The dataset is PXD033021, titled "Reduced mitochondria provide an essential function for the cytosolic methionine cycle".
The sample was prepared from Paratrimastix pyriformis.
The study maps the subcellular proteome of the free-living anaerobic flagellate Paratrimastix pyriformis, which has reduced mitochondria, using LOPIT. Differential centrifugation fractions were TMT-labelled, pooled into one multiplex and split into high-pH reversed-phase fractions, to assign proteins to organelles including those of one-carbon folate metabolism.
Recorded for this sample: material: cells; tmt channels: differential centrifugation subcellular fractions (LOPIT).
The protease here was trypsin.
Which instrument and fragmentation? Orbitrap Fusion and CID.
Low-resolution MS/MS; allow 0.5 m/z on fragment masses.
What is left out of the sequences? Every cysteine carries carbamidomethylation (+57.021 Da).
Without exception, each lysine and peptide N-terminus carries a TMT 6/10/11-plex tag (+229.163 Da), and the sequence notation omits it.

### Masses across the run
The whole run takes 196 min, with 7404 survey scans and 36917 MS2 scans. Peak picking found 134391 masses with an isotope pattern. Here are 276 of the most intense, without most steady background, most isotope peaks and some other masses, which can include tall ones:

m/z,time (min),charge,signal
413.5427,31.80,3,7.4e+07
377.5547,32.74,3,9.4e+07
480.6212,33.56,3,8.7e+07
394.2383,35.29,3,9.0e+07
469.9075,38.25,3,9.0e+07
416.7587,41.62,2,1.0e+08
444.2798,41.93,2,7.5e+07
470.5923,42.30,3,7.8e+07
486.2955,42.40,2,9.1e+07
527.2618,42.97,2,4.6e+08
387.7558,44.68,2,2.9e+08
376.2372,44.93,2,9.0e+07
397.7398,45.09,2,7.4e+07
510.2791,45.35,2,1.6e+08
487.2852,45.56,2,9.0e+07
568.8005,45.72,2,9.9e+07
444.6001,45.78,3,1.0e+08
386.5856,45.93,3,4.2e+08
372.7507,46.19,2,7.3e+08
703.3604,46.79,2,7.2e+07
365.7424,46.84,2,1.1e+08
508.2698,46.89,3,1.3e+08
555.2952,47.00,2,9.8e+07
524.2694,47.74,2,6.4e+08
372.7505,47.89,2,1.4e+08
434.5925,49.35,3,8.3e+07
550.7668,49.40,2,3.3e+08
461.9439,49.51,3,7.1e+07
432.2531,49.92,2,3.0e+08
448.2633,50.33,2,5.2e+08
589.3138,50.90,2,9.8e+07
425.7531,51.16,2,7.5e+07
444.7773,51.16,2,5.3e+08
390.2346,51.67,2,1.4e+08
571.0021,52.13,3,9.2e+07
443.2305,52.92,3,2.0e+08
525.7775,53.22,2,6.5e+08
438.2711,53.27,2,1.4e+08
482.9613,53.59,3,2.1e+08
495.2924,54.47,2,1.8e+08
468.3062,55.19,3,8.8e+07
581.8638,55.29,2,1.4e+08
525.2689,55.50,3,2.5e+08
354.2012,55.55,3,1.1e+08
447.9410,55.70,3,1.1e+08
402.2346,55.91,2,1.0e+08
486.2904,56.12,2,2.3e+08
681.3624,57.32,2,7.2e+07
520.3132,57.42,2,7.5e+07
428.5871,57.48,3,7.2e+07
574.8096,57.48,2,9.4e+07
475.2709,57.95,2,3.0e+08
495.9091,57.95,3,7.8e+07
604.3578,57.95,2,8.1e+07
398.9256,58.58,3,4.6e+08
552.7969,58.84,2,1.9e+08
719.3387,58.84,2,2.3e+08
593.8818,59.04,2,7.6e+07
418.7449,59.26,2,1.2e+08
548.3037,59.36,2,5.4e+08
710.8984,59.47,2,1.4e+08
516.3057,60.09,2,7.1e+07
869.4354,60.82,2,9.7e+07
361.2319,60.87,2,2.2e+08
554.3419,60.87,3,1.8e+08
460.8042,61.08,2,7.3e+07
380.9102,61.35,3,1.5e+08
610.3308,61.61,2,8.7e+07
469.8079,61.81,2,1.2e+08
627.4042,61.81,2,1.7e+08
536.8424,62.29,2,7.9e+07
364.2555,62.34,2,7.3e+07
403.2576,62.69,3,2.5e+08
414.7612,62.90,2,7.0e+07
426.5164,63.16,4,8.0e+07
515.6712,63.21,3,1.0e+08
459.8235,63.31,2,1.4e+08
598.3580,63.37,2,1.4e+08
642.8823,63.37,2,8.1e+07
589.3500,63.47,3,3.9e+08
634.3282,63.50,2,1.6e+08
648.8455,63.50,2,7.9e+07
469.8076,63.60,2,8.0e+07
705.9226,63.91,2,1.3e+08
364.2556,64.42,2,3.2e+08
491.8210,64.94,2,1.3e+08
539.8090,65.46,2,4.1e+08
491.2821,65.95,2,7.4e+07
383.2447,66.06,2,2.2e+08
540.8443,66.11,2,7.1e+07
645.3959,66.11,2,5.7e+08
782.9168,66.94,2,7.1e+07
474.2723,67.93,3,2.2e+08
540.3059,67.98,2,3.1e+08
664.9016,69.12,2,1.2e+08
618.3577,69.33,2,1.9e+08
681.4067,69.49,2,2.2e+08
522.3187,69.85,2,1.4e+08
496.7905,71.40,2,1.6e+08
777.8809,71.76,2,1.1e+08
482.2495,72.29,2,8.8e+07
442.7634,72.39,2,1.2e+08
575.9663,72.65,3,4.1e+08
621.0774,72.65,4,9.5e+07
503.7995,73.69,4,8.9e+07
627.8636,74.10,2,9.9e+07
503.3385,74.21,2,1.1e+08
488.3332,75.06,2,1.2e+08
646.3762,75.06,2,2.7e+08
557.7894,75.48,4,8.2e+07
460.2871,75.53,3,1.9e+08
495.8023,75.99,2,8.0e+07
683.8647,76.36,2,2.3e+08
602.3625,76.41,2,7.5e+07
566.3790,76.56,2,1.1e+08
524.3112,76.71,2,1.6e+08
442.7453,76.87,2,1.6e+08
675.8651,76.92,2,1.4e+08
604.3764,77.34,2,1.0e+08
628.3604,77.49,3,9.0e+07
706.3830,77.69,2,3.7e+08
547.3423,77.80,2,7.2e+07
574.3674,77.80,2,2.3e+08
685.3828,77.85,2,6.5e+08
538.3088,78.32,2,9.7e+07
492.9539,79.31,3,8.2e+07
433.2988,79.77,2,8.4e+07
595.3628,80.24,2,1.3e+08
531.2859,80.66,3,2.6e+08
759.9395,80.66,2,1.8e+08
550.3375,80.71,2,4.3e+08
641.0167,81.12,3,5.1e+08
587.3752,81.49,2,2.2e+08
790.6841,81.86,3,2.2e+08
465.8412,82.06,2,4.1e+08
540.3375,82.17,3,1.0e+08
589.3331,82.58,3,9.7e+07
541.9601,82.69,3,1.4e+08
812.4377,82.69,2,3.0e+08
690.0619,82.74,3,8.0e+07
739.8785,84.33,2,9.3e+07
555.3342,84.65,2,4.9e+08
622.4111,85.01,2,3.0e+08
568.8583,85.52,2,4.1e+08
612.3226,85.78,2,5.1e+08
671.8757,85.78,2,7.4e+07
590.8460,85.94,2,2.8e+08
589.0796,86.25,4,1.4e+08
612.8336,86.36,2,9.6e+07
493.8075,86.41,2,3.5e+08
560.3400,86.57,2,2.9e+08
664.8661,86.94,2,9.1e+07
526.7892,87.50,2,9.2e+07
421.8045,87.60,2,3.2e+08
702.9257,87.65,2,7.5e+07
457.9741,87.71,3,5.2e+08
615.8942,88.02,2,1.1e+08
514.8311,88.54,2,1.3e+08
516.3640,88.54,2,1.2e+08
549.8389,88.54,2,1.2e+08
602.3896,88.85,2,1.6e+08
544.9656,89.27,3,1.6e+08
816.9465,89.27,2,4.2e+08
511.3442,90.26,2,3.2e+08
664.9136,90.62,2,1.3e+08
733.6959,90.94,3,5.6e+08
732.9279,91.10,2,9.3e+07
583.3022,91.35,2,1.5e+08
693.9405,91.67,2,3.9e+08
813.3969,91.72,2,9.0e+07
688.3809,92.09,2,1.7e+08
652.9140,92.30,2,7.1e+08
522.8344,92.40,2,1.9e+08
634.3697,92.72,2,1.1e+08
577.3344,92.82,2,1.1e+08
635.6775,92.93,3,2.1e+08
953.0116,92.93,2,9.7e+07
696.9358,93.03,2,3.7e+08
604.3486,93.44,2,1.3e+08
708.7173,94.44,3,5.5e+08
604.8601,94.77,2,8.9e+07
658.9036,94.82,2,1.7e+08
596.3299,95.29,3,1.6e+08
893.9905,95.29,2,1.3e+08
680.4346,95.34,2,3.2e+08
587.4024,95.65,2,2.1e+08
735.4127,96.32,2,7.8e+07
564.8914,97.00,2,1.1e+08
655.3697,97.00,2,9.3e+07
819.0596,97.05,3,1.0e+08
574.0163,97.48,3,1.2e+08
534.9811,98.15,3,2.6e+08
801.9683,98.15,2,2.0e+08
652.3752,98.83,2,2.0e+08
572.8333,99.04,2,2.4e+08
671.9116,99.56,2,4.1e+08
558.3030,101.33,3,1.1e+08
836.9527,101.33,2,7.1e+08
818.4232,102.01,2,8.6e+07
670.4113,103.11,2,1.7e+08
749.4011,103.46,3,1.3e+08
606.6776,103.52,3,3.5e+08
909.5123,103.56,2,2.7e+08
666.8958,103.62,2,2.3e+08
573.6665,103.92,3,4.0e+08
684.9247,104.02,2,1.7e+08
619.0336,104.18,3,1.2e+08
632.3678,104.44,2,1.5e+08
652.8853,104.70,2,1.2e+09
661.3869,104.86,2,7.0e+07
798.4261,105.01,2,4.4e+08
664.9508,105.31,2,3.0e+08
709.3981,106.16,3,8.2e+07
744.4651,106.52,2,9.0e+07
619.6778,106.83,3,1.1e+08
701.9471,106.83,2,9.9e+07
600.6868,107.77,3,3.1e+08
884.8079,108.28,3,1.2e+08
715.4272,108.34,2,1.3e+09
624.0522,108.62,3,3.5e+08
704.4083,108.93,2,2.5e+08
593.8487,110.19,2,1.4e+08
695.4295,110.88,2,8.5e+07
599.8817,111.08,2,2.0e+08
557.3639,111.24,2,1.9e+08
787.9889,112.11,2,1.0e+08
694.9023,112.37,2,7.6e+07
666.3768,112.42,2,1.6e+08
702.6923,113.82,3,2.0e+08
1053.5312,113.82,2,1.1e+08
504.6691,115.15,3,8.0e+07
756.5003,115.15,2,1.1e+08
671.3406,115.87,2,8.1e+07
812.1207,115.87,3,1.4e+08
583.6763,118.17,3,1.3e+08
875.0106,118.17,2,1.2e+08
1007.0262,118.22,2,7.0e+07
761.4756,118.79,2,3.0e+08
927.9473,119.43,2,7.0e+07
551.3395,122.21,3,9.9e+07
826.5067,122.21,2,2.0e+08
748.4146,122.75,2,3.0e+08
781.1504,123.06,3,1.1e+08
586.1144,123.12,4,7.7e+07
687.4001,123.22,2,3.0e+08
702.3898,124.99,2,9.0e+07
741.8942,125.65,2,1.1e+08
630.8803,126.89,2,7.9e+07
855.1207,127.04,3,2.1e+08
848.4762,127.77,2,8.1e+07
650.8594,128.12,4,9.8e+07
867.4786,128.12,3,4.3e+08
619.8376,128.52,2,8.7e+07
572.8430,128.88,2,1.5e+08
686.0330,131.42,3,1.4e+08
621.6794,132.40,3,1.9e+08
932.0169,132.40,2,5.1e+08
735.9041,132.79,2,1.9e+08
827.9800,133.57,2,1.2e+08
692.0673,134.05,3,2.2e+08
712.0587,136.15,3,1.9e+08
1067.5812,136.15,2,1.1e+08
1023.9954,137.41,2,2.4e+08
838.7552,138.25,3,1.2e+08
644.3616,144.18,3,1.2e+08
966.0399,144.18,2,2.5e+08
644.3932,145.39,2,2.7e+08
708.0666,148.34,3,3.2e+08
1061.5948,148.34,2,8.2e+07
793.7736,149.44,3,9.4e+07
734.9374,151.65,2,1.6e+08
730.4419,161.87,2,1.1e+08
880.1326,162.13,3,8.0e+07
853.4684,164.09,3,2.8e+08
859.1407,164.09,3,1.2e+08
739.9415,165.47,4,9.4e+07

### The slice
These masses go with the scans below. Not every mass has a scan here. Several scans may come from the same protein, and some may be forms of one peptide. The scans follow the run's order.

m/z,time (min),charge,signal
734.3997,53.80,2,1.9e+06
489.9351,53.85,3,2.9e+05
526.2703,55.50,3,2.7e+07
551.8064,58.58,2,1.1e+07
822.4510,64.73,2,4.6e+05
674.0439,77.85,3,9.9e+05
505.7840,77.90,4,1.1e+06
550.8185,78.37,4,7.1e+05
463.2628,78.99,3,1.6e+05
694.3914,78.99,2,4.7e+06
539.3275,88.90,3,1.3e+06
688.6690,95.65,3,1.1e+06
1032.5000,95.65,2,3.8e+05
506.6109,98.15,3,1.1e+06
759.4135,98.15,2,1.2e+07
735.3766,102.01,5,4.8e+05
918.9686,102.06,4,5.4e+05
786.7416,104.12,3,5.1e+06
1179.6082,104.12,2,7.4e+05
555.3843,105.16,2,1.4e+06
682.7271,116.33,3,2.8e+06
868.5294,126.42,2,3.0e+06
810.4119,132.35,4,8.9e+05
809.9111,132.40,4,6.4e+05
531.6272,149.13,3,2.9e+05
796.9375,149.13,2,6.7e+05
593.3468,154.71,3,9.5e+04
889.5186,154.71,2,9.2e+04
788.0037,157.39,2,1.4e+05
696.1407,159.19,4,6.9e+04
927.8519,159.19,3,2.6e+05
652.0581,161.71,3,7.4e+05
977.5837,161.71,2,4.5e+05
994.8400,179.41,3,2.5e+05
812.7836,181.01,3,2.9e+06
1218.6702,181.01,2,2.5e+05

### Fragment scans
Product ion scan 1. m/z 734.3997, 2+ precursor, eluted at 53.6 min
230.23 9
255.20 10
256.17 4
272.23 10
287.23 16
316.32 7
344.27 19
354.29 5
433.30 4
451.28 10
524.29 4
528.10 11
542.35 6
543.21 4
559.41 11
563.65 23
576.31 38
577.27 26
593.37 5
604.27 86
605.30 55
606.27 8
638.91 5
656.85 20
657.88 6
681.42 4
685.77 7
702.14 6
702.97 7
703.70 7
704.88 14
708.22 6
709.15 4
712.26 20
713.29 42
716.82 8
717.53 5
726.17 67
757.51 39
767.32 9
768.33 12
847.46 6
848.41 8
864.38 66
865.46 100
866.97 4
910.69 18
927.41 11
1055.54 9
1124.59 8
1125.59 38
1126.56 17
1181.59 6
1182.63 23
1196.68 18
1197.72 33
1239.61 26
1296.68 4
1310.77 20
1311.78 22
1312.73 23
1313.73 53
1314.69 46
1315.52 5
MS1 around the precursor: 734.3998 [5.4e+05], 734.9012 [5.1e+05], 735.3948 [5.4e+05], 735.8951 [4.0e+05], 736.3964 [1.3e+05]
Best hit: GGPYPPQQAAPR [0.99]
Peak assignments: 604.27 is b4 | 864.38 is y8 | 1125.59 is b9 | 576.31 is a4 | 344.27 is b2 | 1196.68 is b10 | 1126.56 is b9 isotope | 287.23 is b1 | 255.20 is y2-NH3 | 272.23 is y2 | 767.32 is y7 | 1124.59 is y10 | 316.32 is a2 | 1181.59 is y11 | 542.35 is y5 | 847.46 is y8-NH3 | 524.29 is y5-H2O

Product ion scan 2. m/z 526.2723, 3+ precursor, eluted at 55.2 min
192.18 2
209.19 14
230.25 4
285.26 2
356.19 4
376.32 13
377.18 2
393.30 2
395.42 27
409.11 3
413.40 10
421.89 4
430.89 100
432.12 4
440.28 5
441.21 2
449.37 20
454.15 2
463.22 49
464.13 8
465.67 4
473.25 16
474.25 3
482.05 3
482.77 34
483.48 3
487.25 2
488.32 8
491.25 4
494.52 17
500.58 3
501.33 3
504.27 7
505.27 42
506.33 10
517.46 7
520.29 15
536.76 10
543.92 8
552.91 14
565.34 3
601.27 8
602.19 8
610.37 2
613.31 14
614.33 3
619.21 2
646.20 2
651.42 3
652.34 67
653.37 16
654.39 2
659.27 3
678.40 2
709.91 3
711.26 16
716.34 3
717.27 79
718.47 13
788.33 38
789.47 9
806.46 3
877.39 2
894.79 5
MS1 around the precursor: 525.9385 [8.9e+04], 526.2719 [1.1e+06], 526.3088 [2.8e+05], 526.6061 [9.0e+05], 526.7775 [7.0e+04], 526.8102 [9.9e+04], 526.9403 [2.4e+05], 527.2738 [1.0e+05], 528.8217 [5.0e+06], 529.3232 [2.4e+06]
Best hit: GADEDAHFEK [0.99]
Peak assignments: 430.89 is y5^2+ | 717.27 is b5 | 652.34 is y3 | 463.22 is b7^2+ | 505.27 is y2 | 788.33 is b6 | 395.42 is y4^2+ | 653.37 is y3 isotope | 473.25 is b3 | 520.29 is prec-H2O^3+ | 552.91 is y7^2+ | 376.32 is y1 | 718.47 is b5 isotope | 506.33 is y2 isotope | 536.76 is b8^2+ | 602.19 is b4 | 488.32 is y6^2+ or y2-NH3 | 474.25 is b3 isotope | 487.25 is y2-H2O | 377.18 is y1 isotope | 610.37 is y8^2+

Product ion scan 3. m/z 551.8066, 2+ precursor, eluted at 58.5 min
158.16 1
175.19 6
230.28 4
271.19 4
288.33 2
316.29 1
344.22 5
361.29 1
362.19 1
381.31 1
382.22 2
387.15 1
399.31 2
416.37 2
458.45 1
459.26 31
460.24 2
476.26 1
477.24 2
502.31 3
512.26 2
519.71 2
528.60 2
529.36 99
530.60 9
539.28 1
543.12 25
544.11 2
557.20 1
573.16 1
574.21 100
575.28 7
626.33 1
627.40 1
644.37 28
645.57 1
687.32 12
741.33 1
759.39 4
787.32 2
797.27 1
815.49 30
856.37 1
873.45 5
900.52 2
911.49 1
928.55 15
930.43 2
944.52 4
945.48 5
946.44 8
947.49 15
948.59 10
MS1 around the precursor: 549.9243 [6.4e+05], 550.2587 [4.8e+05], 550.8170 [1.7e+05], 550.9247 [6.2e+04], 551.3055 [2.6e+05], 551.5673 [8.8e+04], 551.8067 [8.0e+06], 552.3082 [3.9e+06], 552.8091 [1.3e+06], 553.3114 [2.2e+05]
Best hit: NDDIQLR [0.99]
Peak assignments: 574.21 is b3 | 529.36 is y4 | 459.26 is b2 | 815.49 is b5 | 644.37 is y5 | 543.12 is prec-H2O^2+ | 928.55 is b6 | 687.32 is b4 | 575.28 is b3 isotope | 175.19 is y1 | 344.22 is b1 | 759.39 is y6 | 271.19 is y2-NH3 | 900.52 is a6 | 416.37 is y3 | 460.24 is b2 isotope | 645.57 is y5 isotope

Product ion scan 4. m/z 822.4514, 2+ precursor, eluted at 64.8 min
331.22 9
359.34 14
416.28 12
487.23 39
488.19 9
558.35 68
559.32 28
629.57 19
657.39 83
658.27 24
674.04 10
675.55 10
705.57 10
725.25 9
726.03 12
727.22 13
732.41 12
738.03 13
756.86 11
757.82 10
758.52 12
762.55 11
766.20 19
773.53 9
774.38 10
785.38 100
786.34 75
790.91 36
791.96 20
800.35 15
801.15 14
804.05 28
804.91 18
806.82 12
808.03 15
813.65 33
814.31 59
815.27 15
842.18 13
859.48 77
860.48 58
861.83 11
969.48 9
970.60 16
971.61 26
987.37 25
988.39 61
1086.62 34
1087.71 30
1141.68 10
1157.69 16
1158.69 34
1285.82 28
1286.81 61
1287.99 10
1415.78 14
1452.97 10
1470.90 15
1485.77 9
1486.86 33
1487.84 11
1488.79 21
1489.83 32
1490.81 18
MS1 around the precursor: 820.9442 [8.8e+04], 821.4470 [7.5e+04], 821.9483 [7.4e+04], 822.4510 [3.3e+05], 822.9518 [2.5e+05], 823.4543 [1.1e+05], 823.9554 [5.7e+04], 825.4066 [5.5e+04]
Best hit: EGAAVQPSTALQSR [0.99]
Peak assignments: 785.38 is b6 | 657.39 is b5 | 859.48 is y8 | 558.35 is b4 | 814.31 is prec-NH3^2+ | 487.23 is b3 | 1086.62 is y10 | 813.65 is prec-H2O^2+ | 1285.82 is y13 | 559.32 is b4 isotope | 658.27 is b5 isotope | 1157.69 is y11 | 359.34 is b1 | 416.28 is b2 | 762.55 is y7 | 1141.68 is b10 | 331.22 is a1 | 488.19 is b3 isotope | 969.48 is b8 or y9-H2O

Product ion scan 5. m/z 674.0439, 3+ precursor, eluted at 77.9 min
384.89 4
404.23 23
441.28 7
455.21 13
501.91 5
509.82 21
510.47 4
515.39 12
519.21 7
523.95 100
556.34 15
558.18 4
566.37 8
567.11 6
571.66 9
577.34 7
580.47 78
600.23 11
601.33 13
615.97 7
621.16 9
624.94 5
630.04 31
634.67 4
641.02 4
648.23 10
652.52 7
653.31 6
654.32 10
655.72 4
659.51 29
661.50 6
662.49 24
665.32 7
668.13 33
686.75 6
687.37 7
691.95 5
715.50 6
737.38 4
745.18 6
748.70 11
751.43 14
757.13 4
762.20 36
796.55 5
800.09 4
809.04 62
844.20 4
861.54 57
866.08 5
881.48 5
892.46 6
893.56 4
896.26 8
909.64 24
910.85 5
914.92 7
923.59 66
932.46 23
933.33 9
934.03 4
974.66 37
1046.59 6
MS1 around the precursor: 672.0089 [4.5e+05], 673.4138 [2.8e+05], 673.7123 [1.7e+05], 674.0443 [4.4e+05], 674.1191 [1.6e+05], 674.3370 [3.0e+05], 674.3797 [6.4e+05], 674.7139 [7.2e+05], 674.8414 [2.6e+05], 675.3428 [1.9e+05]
Best hit: IRPTVLHLVNEDNDR [0.99]
Peak assignments: 523.95 is b7^2+ | 580.47 is b8^2+ | 923.59 is b14^2+ | 809.04 is b12^2+ | 861.54 is y7 | 974.66 is y8 | 762.20 is y6 | 668.13 is prec-H2O^3+ | 630.04 is b9^2+ | 909.64 is b6 | 662.49 is y11^2+ | 404.23 is y3 | 556.34 is y9^2+ | 751.43 is b11^2+ | 455.21 is b6^2+ | 648.23 is y5 | 621.16 is b9-H2O^2+ | 519.21 is y4 | 1046.59 is b7 | 866.08 is b13^2+ | 796.55 is b5

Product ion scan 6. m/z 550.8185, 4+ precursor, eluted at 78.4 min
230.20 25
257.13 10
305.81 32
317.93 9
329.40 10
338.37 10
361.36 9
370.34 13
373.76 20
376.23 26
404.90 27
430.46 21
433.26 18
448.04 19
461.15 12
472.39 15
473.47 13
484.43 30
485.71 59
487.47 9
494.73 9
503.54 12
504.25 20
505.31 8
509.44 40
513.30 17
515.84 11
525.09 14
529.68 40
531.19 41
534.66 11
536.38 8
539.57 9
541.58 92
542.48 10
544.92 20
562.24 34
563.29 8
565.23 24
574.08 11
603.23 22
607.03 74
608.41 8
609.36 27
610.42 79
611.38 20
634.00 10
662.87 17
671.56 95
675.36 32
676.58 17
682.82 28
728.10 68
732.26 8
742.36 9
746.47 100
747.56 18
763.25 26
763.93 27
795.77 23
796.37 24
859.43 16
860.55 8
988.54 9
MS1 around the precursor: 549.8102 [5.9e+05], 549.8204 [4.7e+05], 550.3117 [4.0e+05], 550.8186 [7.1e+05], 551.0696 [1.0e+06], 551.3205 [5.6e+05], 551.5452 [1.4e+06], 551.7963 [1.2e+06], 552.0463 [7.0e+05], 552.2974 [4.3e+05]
Best hit: ACTLAIEMNKPHK [0.99]
Peak assignments: 746.47 is b5 | 671.56 is y7^2+ | 541.58 is y5^2+ | 610.42 is y3 | 607.03 is y6^2+ | 728.10 is y8^2+ | 485.71 is y8^3+ or b7-H2O^2+ | 509.44 is y9^3+ | 562.24 is b3 | 675.36 is b4 | 305.81 is y3^2+ | 484.43 is y4^2+ | 763.93 is y9^2+ | 376.23 is y1 | 430.46 is b6^2+ | 611.38 is y3 isotope | 747.56 is b5 isotope | 433.26 is a2 | 513.30 is y2 | 859.43 is b6 | 461.15 is b2 | 257.13 is y2^2+ | 494.73 is b7^2+ | 988.54 is b7 | 608.41 is b9-H2O^2+ | 860.55 is b6 isotope | 563.29 is b3 isotope

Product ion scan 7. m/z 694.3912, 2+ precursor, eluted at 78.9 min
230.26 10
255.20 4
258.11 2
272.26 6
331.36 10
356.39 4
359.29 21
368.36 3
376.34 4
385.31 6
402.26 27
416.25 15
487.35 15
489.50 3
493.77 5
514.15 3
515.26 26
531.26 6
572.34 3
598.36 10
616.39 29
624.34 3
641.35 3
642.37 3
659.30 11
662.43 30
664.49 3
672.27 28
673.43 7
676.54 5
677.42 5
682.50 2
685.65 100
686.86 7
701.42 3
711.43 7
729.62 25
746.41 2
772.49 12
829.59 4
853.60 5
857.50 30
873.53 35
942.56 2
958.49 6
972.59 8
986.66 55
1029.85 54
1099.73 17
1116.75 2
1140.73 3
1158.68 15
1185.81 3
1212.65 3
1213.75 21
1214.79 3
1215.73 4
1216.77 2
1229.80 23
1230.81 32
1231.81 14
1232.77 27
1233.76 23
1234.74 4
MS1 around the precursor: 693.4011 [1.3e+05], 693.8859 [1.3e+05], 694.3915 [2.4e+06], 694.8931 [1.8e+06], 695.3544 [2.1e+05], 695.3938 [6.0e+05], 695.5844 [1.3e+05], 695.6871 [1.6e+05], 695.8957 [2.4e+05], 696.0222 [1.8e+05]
Best hit: EGVTLQELNR [0.99]
Peak assignments: 685.65 is prec-H2O^2+ | 986.66 is b7 | 1029.85 is y9 | 873.53 is y7 | 857.50 is b6 | 616.39 is b4 | 402.26 is y3 | 515.26 is b3 | 729.62 is b5 | 359.29 is b1 | 1213.75 is b9 | 1099.73 is b8 | 487.35 is a3 | 416.25 is b2 | 772.49 is y6 | 659.30 is y5 | 331.36 is a1 | 598.36 is b4-H2O | 972.59 is y8 | 711.43 is b5-H2O | 385.31 is y3-NH3 | 531.26 is y4 | 272.26 is y2-NH3 | 829.59 is a6 | 1214.79 is b9 isotope | 641.35 is y5-H2O | 1185.81 is a9

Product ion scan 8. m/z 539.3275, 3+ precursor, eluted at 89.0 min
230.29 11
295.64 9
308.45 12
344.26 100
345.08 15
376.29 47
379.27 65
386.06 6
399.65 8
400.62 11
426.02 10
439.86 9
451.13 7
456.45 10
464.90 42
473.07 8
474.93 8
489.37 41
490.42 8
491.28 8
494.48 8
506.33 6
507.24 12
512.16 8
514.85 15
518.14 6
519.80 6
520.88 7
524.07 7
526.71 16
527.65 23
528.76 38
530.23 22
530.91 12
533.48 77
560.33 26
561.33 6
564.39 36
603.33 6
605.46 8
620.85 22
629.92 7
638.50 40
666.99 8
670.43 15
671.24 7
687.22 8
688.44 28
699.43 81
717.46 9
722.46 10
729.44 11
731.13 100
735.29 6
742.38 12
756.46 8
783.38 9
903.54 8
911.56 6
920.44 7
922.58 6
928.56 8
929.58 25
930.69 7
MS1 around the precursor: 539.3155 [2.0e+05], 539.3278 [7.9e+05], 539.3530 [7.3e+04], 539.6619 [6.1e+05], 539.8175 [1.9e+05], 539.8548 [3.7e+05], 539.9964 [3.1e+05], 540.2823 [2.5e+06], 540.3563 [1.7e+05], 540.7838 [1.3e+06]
Best hit: RWDIQQALK [0.99]
Peak assignments: 344.26 is b3^2+ | 533.48 is prec-H2O^3+ | 376.29 is y1 | 464.90 is b5^2+ | 489.37 is y2 | 528.76 is b6^2+ | 564.39 is b7^2+ | 688.44 is y4 | 560.33 is y3 | 929.58 is y6 | 620.85 is b8^2+ | 783.38 is b4-NH3 | 928.56 is b5 | 490.42 is y2 isotope | 687.22 is b3 | 930.69 is y6 isotope | 519.80 is b6-H2O^2+ | 561.33 is y3 isotope

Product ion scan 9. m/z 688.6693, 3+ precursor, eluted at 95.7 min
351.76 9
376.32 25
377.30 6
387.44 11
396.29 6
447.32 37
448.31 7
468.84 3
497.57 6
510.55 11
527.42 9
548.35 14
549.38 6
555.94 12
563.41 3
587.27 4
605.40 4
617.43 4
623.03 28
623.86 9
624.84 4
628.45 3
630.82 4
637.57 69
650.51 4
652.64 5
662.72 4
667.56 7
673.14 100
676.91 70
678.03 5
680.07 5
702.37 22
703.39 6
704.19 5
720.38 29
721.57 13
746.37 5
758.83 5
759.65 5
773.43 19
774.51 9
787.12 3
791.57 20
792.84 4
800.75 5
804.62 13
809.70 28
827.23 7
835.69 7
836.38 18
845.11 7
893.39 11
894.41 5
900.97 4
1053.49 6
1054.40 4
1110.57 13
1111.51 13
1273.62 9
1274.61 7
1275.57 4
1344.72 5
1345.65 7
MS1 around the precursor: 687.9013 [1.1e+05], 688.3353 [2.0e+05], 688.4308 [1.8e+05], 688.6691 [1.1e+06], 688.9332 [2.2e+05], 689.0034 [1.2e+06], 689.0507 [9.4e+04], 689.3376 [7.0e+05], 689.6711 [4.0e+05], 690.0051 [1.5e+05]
Best hit: INCEFCGYAN(deam)GTAK [0.99]
Peak assignments: 673.14 is b9^2+ | 637.57 is b8^2+ | 447.32 is y2 | 720.38 is y5 | 809.70 is b12^2+ | 376.32 is y1 | 702.37 is y5-H2O | 791.57 is y6 | 773.43 is y6-H2O | 548.35 is y3 | 1110.57 is b7 | 804.62 is y12^2+ | 721.57 is y5 isotope | 555.94 is b7^2+ | 893.39 is b5 | 1273.62 is b8 | 774.51 is y6-H2O isotope | 527.42 is b6^2+ | 845.11 is b13^2+ | 1274.61 is b8 isotope | 448.31 is y2 isotope | 396.29 is y6^2+ | 549.38 is y3 isotope | 377.30 is y1 isotope | 1053.49 is b6 | 758.83 is b11^2+ | 894.41 is b5 isotope | 746.37 is b4 | 1344.72 is b9 | 605.40 is y4 | 1054.40 is b6 isotope | 617.43 is b3 | 628.45 is b8-H2O^2+

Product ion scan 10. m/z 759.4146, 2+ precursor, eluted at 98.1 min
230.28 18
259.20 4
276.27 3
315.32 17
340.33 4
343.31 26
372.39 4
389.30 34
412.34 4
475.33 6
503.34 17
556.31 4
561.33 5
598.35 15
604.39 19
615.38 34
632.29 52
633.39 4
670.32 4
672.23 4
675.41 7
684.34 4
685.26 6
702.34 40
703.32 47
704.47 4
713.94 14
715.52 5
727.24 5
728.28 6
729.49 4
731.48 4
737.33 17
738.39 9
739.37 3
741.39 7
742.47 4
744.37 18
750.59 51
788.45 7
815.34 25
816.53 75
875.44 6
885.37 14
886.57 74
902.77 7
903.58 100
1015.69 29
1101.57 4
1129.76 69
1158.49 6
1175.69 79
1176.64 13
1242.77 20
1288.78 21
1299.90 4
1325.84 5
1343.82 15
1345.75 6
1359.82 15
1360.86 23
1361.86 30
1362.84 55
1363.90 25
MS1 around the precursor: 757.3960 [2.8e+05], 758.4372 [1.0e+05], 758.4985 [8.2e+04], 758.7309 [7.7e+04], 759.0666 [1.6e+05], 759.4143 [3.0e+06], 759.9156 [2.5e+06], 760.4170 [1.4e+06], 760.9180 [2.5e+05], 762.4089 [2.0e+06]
Best hit: LCEALSPEITR [0.99]
Peak assignments: 903.58 is b6 | 1175.69 is y10 | 816.53 is b5 | 886.57 is y8 | 1129.76 is b8 | 632.29 is b3 | 750.59 is prec-H2O^2+ | 703.32 is b4 | 702.34 is y6 | 615.38 is y5 | 389.30 is y3 | 1015.69 is y9 | 343.31 is b1 | 815.34 is y7 | 1242.77 is b9 | 604.39 is a3 | 503.34 is b2 | 315.32 is a1 | 598.35 is y5-NH3 | 1343.82 is b10 | 885.37 is b6-H2O | 1176.64 is y10 isotope | 788.45 is a5 | 675.41 is a4 | 1158.49 is y10-NH3 | 475.33 is a2 | 1325.84 is b10-H2O | 259.20 is y2-NH3 | 684.34 is y6-H2O | 704.47 is b4 isotope | 372.39 is y3-NH3 | 1101.57 is a8 | 633.39 is b3 isotope | 276.27 is y2

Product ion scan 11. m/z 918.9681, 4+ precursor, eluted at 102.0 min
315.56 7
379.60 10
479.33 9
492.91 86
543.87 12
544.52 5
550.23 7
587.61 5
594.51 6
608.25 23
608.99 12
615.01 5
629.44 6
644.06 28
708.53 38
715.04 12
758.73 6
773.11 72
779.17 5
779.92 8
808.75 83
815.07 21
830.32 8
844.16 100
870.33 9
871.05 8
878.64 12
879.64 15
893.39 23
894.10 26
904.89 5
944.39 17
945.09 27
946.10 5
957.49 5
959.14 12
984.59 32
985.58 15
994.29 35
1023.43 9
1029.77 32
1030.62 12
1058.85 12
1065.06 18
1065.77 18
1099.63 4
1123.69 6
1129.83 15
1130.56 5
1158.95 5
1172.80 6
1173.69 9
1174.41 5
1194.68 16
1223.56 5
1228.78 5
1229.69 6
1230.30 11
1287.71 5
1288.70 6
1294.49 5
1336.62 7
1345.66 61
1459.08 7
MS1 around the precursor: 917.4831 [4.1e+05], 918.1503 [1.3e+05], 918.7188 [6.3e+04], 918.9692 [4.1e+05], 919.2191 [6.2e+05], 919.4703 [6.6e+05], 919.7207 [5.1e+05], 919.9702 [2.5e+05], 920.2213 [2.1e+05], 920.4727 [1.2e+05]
Best hit: KAVAEEEAEEAAVMQAEAEEDPEEKPR [0.99]
Peak assignments: 844.16 is b12^2+ | 492.91 is y6^2+ | 808.75 is b11^2+ | 773.11 is b10^2+ | 708.53 is b9^2+ | 994.29 is y15^2+ | 1029.77 is y16^2+ or y26^3+ | 984.59 is y6 | 644.06 is b8^2+ | 893.39 is b13^2+ | 608.25 is b7^2+ | 815.07 is y12^2+ | 1065.06 is y17^2+ | 944.39 is y14^2+ | 985.58 is y6 isotope | 1129.83 is y18^2+ | 715.04 is y10^2+ | 543.87 is b6^2+ | 1058.85 is b16^2+ | 959.14 is b14^2+ | 379.60 is b3^2+ or y4^2+ | 1023.43 is b15^2+ | 479.33 is b5^2+ | 550.23 is y7^2+ | 629.44 is y3 | 1229.69 is y20^2+ | 1158.95 is b18^2+ | 1294.49 is y21^2+ | 957.49 is b5 | 615.01 is y8^2+ | 1228.78 is y8 | 1287.71 is b20^2+ | 587.61 is b1 | 1099.63 is y7

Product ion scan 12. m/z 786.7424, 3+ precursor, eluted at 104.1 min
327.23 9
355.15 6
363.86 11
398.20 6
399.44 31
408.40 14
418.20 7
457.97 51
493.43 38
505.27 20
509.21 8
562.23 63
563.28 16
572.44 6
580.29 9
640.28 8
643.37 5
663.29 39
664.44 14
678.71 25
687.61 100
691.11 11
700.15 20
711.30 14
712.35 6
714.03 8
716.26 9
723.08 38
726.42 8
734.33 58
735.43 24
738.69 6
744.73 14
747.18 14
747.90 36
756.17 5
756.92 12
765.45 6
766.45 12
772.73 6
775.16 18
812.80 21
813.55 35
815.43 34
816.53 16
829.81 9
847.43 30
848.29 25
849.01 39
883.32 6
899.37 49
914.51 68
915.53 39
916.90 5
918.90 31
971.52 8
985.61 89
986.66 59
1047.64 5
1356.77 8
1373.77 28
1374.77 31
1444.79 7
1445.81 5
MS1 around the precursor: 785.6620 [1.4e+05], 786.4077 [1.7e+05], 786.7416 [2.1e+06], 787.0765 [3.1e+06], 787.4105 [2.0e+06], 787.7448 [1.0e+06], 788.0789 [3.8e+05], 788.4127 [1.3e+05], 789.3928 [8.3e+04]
Best hit: DINATAVAPNDSLIATGSQDR [0.99]
Peak assignments: 687.61 is y13^2+ | 985.61 is b8 | 914.51 is b7 | 562.23 is y5 | 986.66 is b8 isotope | 734.33 is y7 | 899.37 is b16^2+ | 663.29 is y6 | 915.53 is b7 isotope | 723.08 is y14^2+ | 493.43 is b8^2+ | 815.43 is b6 | 847.43 is y8 | 1373.77 is y13 | 735.43 is y7 isotope | 812.80 is b14^2+ | 700.15 is b12^2+ | 505.27 is y4 | 816.53 is b6 isotope | 563.28 is y5 isotope | 408.40 is b6^2+ | 664.44 is y6 isotope | 691.11 is b12-H2O^2+ | 714.03 is y14-H2O^2+ | 726.42 is b5-H2O | 418.20 is y3 | 1444.79 is y14 | 572.44 is b3 | 643.37 is b4 | 1445.81 is y14 isotope | 1047.64 is y10

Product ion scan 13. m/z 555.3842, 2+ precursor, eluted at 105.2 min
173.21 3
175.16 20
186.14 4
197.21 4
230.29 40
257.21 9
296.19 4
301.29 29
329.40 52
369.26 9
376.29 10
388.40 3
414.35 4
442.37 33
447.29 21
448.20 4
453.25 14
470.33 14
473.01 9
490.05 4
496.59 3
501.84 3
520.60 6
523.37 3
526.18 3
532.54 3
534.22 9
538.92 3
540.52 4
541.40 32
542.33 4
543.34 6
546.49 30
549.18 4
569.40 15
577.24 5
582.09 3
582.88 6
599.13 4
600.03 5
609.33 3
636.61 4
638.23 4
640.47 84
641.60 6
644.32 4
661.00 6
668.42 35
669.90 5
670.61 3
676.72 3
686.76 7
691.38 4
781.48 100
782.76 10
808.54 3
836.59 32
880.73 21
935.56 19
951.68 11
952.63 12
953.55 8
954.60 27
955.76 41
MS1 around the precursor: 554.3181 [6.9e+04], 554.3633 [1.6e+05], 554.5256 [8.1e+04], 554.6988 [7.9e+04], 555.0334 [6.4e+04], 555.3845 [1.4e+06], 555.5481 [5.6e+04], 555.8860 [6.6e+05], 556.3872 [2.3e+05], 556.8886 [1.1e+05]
Best hit: VIVVPVVR [0.99]
Peak assignments: 781.48 is y7 | 640.47 is b4 | 329.40 is b1 | 668.42 is y6 | 442.37 is b2 | 836.59 is b6 | 541.40 is b3 | 546.49 is prec-H2O^2+ | 301.29 is a1 | 175.16 is y1 | 935.56 is b7 | 569.40 is y5 | 453.25 is y4-NH3 | 470.33 is y4 | 257.21 is y2-NH3 | 641.60 is b4 isotope | 542.33 is b3 isotope | 414.35 is a2 | 523.37 is b3-H2O

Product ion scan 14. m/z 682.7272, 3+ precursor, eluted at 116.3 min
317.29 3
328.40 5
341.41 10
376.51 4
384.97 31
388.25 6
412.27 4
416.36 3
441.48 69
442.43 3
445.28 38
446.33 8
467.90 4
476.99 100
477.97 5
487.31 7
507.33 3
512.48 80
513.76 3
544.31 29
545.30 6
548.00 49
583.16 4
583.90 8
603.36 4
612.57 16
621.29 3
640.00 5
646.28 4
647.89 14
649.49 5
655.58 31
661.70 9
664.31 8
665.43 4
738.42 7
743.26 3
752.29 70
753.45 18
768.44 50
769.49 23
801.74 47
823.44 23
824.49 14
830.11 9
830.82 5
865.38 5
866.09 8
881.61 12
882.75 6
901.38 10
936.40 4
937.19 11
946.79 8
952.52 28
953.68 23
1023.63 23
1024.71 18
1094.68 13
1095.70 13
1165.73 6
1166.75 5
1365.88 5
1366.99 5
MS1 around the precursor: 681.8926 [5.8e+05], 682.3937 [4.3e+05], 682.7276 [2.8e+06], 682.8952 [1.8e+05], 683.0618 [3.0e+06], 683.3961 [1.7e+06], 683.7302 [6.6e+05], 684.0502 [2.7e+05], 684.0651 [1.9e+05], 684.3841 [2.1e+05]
Best hit: SVAPALLAAAEAAHVGAAAR [0.99]
Peak assignments: 476.99 is y10^2+ | 512.48 is y11^2+ | 752.29 is y8 or b14^2+ | 441.48 is b7^2+ | 768.44 is b6 | 548.00 is b10^2+ or y12^2+ | 801.74 is b15^2+ | 445.28 is y5 | 655.58 is b5 | 384.97 is b6^2+ | 544.31 is y6 | 952.52 is y10 or b8 | 1023.63 is b9 or y11 | 769.49 is b6 isotope | 823.44 is y9 | 612.57 is b11^2+ | 647.89 is b12^2+ | 824.49 is y9 isotope | 1094.68 is b10 | 881.61 is b7 | 901.38 is b18^2+ | 341.41 is y7^2+ | 830.11 is b16^2+ | 446.33 is y5 isotope | 664.31 is y7-NH3 | 487.31 is b3 | 1165.73 is y13 | 545.30 is y6 isotope | 882.75 is b7 isotope | 1365.88 is b13 | 1366.99 is b13 isotope | 1166.75 is y13 isotope | 640.00 is y14^2+ | 412.27 is y9^2+ | 665.43 is y7-NH3 isotope | 603.36 is b11-H2O^2+ | 416.36 is b2

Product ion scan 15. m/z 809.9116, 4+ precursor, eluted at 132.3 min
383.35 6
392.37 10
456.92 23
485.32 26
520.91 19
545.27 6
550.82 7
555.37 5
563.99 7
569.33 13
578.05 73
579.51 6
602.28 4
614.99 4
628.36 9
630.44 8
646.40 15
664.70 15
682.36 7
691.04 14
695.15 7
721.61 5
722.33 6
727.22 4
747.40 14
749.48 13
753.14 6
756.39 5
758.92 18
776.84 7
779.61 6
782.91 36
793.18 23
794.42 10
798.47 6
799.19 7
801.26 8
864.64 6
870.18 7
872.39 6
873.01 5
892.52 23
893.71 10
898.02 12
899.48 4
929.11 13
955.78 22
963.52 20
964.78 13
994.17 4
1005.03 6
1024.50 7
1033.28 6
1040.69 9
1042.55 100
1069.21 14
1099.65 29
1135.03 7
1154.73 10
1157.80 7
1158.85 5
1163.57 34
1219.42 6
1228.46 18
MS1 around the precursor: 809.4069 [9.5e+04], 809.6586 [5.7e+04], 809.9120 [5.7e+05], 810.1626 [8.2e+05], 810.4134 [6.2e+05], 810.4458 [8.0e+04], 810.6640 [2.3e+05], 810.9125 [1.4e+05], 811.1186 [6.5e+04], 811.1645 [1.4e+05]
Best hit: DTVTHEGANPELWDDVAGHAVYTLLQR [0.99]
Peak assignments: 578.05 is b9^2+ | 1163.57 is y21^2+ | 485.32 is b7^2+ | 892.52 is y7 | 456.92 is b6^2+ | 793.18 is y6 | 955.78 is b15^2+ | 963.52 is y8 | 520.91 is b8^2+ | 1228.46 is y11 | 758.92 is b19^3+ | 646.40 is b4 | 691.04 is b11^2+ | 1069.21 is b18^2+ | 747.40 is b12^2+ | 929.11 is y16^2+ | 964.78 is y26^3+ | 898.02 is b14^2+ | 392.37 is b5^2+ | 893.71 is y7 isotope | 628.36 is b4-H2O | 1040.69 is b17^2+ | 630.44 is y5 | 1157.80 is y10 | 550.82 is y9^2+ | 579.51 is y10^2+ | 1005.03 is b16^2+ | 545.27 is b3 | 872.39 is y15^2+ | 779.61 is y14^2+ | 1158.85 is y10 isotope | 614.99 is y11^2+

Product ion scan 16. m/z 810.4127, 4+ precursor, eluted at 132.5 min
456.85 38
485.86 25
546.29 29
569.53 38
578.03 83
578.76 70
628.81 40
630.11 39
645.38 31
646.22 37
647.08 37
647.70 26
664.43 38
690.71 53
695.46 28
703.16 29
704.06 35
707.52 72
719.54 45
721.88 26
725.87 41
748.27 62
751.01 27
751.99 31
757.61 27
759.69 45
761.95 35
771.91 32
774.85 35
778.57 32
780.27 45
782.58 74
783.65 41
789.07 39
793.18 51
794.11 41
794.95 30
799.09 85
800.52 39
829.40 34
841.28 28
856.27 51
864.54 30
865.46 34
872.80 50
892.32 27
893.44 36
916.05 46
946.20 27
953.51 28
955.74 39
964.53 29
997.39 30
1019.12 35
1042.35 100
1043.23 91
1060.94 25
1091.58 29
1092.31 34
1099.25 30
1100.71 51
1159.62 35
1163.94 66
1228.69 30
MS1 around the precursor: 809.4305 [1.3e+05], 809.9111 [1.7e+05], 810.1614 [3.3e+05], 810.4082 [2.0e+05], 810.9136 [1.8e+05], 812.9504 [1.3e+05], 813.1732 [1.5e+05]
Best hit: DTVTHEGANPELWDDVAGHAVYTLLQR via the M+2 peak [0.99]
Peak assignments: 1042.35 is y18^2+ | 793.18 is y6 | 1100.71 is y9 | 872.80 is y15^2+ | 630.11 is y5 | 955.74 is b15^2+ | 456.85 is b6^2+ | 646.22 is b4 | 1099.25 is y19^2+ | 1228.69 is y11 | 864.54 is y23^3+ | 892.32 is y7 | 721.88 is y13^2+

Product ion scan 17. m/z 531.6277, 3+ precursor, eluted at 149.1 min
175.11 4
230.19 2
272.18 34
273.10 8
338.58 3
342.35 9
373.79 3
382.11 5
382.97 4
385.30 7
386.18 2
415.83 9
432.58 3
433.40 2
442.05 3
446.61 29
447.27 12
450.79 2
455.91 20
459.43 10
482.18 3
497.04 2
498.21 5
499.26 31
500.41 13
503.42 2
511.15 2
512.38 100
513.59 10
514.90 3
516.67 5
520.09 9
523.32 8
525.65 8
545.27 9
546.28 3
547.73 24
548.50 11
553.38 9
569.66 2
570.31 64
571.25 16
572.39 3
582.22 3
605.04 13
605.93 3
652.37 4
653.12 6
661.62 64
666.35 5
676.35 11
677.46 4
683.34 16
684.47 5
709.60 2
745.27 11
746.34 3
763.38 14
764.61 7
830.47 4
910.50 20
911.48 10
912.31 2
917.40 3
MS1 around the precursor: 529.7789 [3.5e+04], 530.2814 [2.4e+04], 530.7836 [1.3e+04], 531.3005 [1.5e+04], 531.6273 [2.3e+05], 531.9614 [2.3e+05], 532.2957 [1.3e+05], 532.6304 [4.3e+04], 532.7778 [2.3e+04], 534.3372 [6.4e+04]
Best hit: TDVMSFIANLPR [0.99]
Peak assignments: 512.38 is b7^2+ | 570.31 is y5 | 661.62 is b10^2+ | 272.18 is y2 | 499.26 is y4 | 547.73 is b8^2+ | 455.91 is b6^2+ | 910.50 is b6 | 683.34 is y6 | 571.25 is y5 isotope | 763.38 is b5 | 500.41 is y4 isotope | 605.04 is b9^2+ | 676.35 is b4 | 459.43 is y8^2+ | 911.48 is b6 isotope | 342.35 is y6^2+ | 415.83 is y7^2+ | 553.38 is y5-NH3 | 545.27 is b3 | 525.65 is prec-H2O^3+ | 385.30 is y3 | 666.35 is y6-NH3 | 684.47 is y6 isotope | 652.37 is b10-H2O^2+ | 175.11 is y1 | 677.46 is b4 isotope | 830.47 is y7 | 546.28 is b3 isotope | 386.18 is y3 isotope

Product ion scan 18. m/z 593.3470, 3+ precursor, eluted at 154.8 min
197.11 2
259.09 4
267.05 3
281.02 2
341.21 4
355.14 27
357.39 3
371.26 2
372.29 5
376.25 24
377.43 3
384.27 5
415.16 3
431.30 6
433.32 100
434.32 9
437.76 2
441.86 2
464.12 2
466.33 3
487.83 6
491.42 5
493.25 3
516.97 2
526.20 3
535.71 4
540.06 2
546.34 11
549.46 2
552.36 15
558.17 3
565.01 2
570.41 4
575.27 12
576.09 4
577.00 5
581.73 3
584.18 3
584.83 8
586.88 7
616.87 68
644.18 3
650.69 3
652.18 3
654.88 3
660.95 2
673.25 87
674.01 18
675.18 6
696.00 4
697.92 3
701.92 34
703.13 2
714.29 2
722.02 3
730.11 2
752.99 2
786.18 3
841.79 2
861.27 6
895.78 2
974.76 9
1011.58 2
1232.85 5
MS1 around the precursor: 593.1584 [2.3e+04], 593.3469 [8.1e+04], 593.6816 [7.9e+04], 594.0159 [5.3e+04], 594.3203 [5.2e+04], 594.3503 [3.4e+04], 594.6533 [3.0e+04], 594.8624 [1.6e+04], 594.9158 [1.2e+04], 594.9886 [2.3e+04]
Best hit: WANLFIEELGK [0.99]
Peak assignments: 433.32 is y2 | 673.25 is b9^2+ | 616.87 is b8^2+ | 701.92 is b10^2+ | 376.25 is y1 | 552.36 is b7^2+ | 546.34 is y3 | 974.76 is b6 | 434.32 is y2 isotope | 431.30 is b5^2+ | 487.83 is b6^2+ | 377.43 is y1 isotope | 714.29 is b4

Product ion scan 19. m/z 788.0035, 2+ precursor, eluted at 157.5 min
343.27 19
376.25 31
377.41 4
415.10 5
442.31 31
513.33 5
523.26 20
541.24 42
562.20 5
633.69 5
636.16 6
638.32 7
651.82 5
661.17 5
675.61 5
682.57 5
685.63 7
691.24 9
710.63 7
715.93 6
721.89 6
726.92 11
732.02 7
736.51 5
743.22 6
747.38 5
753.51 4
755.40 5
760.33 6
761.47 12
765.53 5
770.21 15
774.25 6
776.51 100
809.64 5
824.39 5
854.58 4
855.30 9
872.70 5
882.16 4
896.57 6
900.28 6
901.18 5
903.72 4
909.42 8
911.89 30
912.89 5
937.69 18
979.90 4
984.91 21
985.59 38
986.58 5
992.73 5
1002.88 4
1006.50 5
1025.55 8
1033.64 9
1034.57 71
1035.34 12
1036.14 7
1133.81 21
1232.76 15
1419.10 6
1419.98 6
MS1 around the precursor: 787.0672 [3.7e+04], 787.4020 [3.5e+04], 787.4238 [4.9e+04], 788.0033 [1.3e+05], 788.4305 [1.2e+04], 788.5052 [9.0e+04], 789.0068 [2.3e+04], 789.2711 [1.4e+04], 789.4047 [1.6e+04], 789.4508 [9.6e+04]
Best hit: LVVPWLPAVVPR [0.99]
Peak assignments: 1034.57 is y9 | 541.24 is y5 or b3 | 442.31 is b2 | 376.25 is y7^2+ | 1133.81 is y10 | 523.26 is b3-H2O or y5-H2O | 343.27 is b1 | 937.69 is b6 or y8 | 1232.76 is y11 | 513.33 is a3 | 824.39 is b5

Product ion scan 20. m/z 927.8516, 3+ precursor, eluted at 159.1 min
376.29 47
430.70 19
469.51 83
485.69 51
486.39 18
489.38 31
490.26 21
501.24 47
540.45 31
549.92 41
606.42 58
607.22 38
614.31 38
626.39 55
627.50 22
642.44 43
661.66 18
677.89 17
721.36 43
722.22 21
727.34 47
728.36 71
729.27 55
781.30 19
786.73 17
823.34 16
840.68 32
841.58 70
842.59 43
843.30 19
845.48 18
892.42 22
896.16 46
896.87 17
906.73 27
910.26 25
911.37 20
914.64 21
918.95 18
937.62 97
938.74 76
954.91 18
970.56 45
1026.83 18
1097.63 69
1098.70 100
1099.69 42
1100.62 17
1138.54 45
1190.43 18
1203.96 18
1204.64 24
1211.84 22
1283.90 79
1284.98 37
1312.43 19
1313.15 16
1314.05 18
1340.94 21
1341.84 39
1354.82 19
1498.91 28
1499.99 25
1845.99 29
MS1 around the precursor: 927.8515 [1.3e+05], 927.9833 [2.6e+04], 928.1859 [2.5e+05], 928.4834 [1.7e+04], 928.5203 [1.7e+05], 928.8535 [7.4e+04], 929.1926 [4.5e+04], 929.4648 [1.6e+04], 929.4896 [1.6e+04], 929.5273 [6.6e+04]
Best hit: SLAINLEQIESAWCPLTHLK [0.99]
Peak assignments: 1098.70 is b8 | 937.62 is y6 | 469.51 is y6^2+ | 1283.90 is y8 | 728.36 is b5 | 841.58 is b6 | 1097.63 is y7 | 626.39 is y3 | 727.34 is y4 | 376.29 is y1 | 501.24 is b3 | 970.56 is b7 | 642.44 is y8^2+ | 721.36 is y10^2+ | 1099.69 is b8 isotope | 614.31 is b4 | 1284.98 is y8 isotope | 840.68 is y5 | 489.38 is y2 | 1498.91 is b12 | 906.73 is y13^2+ | 1499.99 is b12 isotope | 1211.84 is b9 | 627.50 is y3 isotope | 1340.94 is b10 | 843.30 is b13^2+ | 1354.82 is y9 | 1203.96 is b19^2+ | 677.89 is y9^2+

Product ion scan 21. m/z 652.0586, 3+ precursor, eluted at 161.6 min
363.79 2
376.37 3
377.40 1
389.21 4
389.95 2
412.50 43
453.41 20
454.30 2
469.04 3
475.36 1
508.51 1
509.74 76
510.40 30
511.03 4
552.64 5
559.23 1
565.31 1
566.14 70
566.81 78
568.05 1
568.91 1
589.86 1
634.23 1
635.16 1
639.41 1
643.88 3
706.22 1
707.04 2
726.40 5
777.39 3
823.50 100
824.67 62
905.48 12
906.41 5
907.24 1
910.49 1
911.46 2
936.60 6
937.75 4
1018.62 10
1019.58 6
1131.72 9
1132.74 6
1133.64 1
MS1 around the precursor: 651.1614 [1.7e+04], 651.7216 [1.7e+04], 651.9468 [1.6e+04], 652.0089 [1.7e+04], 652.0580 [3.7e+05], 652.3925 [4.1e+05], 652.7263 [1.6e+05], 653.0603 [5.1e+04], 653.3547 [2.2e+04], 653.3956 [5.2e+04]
Best hit: VTEFAQLIPPELVIR [0.99]
Peak assignments: 823.50 is y7 | 566.81 is b8^2+ | 509.74 is b7^2+ | 824.67 is y7 isotope | 412.50 is y7^2+ | 453.41 is b6^2+ | 905.48 is b6 | 1018.62 is b7 | 1131.72 is b8 | 1132.74 is b8 isotope | 1019.58 is b7 isotope | 936.60 is y8 | 906.41 is b6 isotope | 726.40 is y6 | 389.21 is b5^2+ | 937.75 is y8 isotope | 777.39 is b5 | 469.04 is y8^2+

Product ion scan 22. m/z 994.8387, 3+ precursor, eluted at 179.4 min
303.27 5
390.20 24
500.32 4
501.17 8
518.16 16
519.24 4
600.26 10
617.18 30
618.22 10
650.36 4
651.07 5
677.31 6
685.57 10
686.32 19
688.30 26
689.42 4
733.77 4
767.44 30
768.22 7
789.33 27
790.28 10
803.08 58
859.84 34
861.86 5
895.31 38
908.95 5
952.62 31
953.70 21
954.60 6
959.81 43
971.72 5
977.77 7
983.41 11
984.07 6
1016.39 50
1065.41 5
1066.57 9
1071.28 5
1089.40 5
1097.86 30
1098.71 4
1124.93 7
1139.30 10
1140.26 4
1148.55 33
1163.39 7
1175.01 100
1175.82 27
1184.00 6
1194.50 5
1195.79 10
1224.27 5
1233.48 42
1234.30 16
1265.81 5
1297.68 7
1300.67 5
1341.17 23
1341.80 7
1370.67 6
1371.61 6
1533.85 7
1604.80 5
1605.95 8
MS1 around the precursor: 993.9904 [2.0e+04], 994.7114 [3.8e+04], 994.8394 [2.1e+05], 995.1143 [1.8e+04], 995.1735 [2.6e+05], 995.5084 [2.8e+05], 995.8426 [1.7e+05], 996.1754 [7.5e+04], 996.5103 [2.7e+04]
Best hit: LQGGAANDDDLAYALAELYTAVQSQR [0.99]
Peak assignments: 1175.01 is b21-H2O^2+ | 803.08 is b14^2+ | 1016.39 is b18^2+ | 959.81 is b17^2+ | 1233.48 is b22^2+ | 895.31 is b16^2+ | 859.84 is b15^2+ | 1148.55 is b20^2+ | 952.62 is y8 | 1097.86 is b19^2+ | 767.44 is b13^2+ | 617.18 is y5 | 789.33 is y7 | 688.30 is y6 | 390.20 is y3 | 1341.17 is b24^2+ | 953.70 is y8 isotope | 518.16 is y4 | 790.28 is y7 isotope | 600.26 is y5-NH3 | 618.22 is y5 isotope | 501.17 is y4-NH3 | 1370.67 is b12 | 1371.61 is b12 isotope | 1604.80 is b14 | 1194.50 is y10 | 1065.41 is y9 | 500.32 is a3 | 689.42 is y6 isotope | 519.24 is y4 isotope

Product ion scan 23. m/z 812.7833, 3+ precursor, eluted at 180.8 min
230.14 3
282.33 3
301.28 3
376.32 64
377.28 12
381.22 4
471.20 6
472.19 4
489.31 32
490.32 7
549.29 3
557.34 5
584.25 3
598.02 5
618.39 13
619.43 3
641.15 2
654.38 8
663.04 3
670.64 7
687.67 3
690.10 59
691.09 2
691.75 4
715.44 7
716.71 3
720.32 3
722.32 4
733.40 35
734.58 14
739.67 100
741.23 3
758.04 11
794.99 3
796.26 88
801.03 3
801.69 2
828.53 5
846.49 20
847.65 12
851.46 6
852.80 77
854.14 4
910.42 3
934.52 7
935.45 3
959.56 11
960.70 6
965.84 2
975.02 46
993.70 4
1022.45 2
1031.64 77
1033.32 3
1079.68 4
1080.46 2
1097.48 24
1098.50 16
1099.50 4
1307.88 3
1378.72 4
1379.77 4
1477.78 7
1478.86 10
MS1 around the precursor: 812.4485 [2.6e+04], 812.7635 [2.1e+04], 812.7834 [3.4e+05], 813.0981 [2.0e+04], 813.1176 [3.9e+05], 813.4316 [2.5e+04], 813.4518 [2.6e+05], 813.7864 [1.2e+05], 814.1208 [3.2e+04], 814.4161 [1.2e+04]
Best hit: APEDEYYPIAVLIDELK [0.99]
Peak assignments: 739.67 is b11^2+ | 796.26 is b12^2+ | 852.80 is b13^2+ | 376.32 is y1 | 690.10 is b10^2+ | 733.40 is y4 | 489.31 is y2 | 1097.48 is b7 | 846.49 is y5 | 1098.50 is b7 isotope | 734.58 is y4 isotope | 618.39 is y3 | 847.65 is y5 isotope | 377.28 is y1 isotope | 959.56 is y6 | 654.38 is b9^2+ | 715.44 is y4-H2O | 1477.78 is b11 | 934.52 is b6 | 670.64 is y10^2+ | 490.32 is y2 isotope | 960.70 is y6 isotope | 828.53 is y5-H2O | 1379.77 is b10 isotope | 1378.72 is b10 | 935.45 is b6 isotope | 619.43 is y3 isotope | 301.28 is b1

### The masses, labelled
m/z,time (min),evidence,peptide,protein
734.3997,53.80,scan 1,GGPYPPQQAAPR,Eukaryotic translation initiation factor 4G (A0ABQ8URW8)
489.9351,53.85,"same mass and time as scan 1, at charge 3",GGPYPPQQAAPR,Eukaryotic translation initiation factor 4G (A0ABQ8URW8)
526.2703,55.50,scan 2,GADEDAHFEK,Eukaryotic translation initiation factor 4G (A0ABQ8URW8)
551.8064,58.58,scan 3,NDDIQLR,Serine/threonine-protein phosphatase 2A 65 kDa regulatory subunit A beta (A0ABQ8ULQ0)
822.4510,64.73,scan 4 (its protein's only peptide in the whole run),EGAAVQPSTALQSR,Uncharacterized protein (A0ABQ8UGI2) (rests on one peptide)
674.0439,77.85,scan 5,IRPTVLHLVNEDNDR,Serine/threonine-protein phosphatase 2A 65 kDa regulatory subunit A beta (A0ABQ8ULQ0)
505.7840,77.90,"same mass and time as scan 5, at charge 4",IRPTVLHLVNEDNDR,Serine/threonine-protein phosphatase 2A 65 kDa regulatory subunit A beta (A0ABQ8ULQ0)
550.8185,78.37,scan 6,ACTLAIEMNKPHK,U3 small nucleolar RNA-associated protein 13 (A0ABQ8UGI1)
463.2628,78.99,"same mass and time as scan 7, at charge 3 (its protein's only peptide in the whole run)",EGVTLQELNR,Serine/threonine-protein phosphatase (A0ABQ8UD17) (rests on one peptide)
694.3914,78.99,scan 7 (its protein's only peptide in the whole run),EGVTLQELNR,Serine/threonine-protein phosphatase (A0ABQ8UD17) (rests on one peptide)
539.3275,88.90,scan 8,RWDIQQALK,U3 small nucleolar RNA-associated protein 13 (A0ABQ8UGI1)
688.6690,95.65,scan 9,INCEFCGYAN(deam)GTAK,Uncharacterized protein (A0ABQ8UD36)
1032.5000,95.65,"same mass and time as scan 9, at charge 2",INCEFCGYAN(deam)GTAK,Uncharacterized protein (A0ABQ8UD36)
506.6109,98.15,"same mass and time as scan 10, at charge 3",LCEALSPEITR,Serine/threonine-protein phosphatase 2A 65 kDa regulatory subunit A beta (A0ABQ8ULQ0)
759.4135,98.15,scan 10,LCEALSPEITR,Serine/threonine-protein phosphatase 2A 65 kDa regulatory subunit A beta (A0ABQ8ULQ0)
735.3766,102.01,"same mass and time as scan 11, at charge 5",KAVAEEEAEEAAVMQAEAEEDPEEKPR,U3 small nucleolar RNA-associated protein 13 (A0ABQ8UGI1)
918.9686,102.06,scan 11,KAVAEEEAEEAAVMQAEAEEDPEEKPR,U3 small nucleolar RNA-associated protein 13 (A0ABQ8UGI1)
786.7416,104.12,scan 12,DINATAVAPNDSLIATGSQDR,U3 small nucleolar RNA-associated protein 13 (A0ABQ8UGI1)
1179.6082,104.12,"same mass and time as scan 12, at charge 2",DINATAVAPNDSLIATGSQDR,U3 small nucleolar RNA-associated protein 13 (A0ABQ8UGI1)
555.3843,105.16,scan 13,VIVVPVVR,Eukaryotic translation initiation factor 4G (A0ABQ8URW8)
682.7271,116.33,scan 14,SVAPALLAAAEAAHVGAAAR,U3 small nucleolar RNA-associated protein 13 (A0ABQ8UGI1)
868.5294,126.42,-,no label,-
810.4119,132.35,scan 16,DTVTHEGANPELWDDVAGHAVYTLLQR via the M+2 peak,Eukaryotic translation initiation factor 4G (A0ABQ8URW8)
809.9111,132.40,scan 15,DTVTHEGANPELWDDVAGHAVYTLLQR,Eukaryotic translation initiation factor 4G (A0ABQ8URW8)
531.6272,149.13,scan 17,TDVMSFIANLPR,Eukaryotic translation initiation factor 4G (A0ABQ8URW8)
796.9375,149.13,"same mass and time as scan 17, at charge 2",TDVMSFIANLPR,Eukaryotic translation initiation factor 4G (A0ABQ8URW8)
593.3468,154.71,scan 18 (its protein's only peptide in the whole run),WANLFIEELGK,Alpha-trehalose-phosphate synthase (A0ABQ8UDF5) (rests on one peptide)
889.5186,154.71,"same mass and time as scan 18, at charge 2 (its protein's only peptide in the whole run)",WANLFIEELGK,Alpha-trehalose-phosphate synthase (A0ABQ8UDF5) (rests on one peptide)
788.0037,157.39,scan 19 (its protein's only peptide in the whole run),LVVPWLPAVVPR,F-box domain-containing protein (A0ABQ8UTW8) (rests on one peptide)
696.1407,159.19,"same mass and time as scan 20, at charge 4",SLAINLEQIESAWCPLTHLK,Uncharacterized protein (A0ABQ8UD36)
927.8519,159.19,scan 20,SLAINLEQIESAWCPLTHLK,Uncharacterized protein (A0ABQ8UD36)
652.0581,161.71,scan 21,VTEFAQLIPPELVIR,Serine/threonine-protein phosphatase 2A 65 kDa regulatory subunit A beta (A0ABQ8ULQ0)
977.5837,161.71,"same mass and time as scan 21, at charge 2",VTEFAQLIPPELVIR,Serine/threonine-protein phosphatase 2A 65 kDa regulatory subunit A beta (A0ABQ8ULQ0)
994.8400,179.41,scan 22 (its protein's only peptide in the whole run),LQGGAANDDDLAYALAELYTAVQSQR,ubiquitinyl hydrolase 1 (A0ABQ8UDX2) (rests on one peptide)
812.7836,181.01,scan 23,APEDEYYPIAVLIDELK,Serine/threonine-protein phosphatase 2A 65 kDa regulatory subunit A beta (A0ABQ8ULQ0)
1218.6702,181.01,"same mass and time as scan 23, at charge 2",APEDEYYPIAVLIDELK,Serine/threonine-protein phosphatase 2A 65 kDa regulatory subunit A beta (A0ABQ8ULQ0)

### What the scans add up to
- Scans 1, 2, 13, 15, 16 and 17: 5 peptides of Eukaryotic translation initiation factor 4G (PAPYR_1561, A0ABQ8URW8). These scans cover residues 338-345, 802-813, 1006-1042 and 1311-1322 of its 1333 residues.
- Scans 3, 5, 10, 21 and 23: 5 peptides of Serine/threonine-protein phosphatase 2A 65 kDa regulatory subunit A beta (PAPYR_3835, A0ABQ8ULQ0). These scans cover residues 12-35, 280-290, 316-330 and 566-580 of its 594 residues.
- Scans 6, 8, 11, 12 and 14: 5 peptides of U3 small nucleolar RNA-associated protein 13 (PAPYR_5919, A0ABQ8UGI1). These scans cover residues 262-281, 535-543, 573-593, 793-805 and 1117-1143 of its 1188 residues.
- Scans 9 and 20: 2 peptides of Uncharacterized protein (PAPYR_7464, A0ABQ8UD36). These scans cover residues 89-102 and 196-215 of its 254 residues.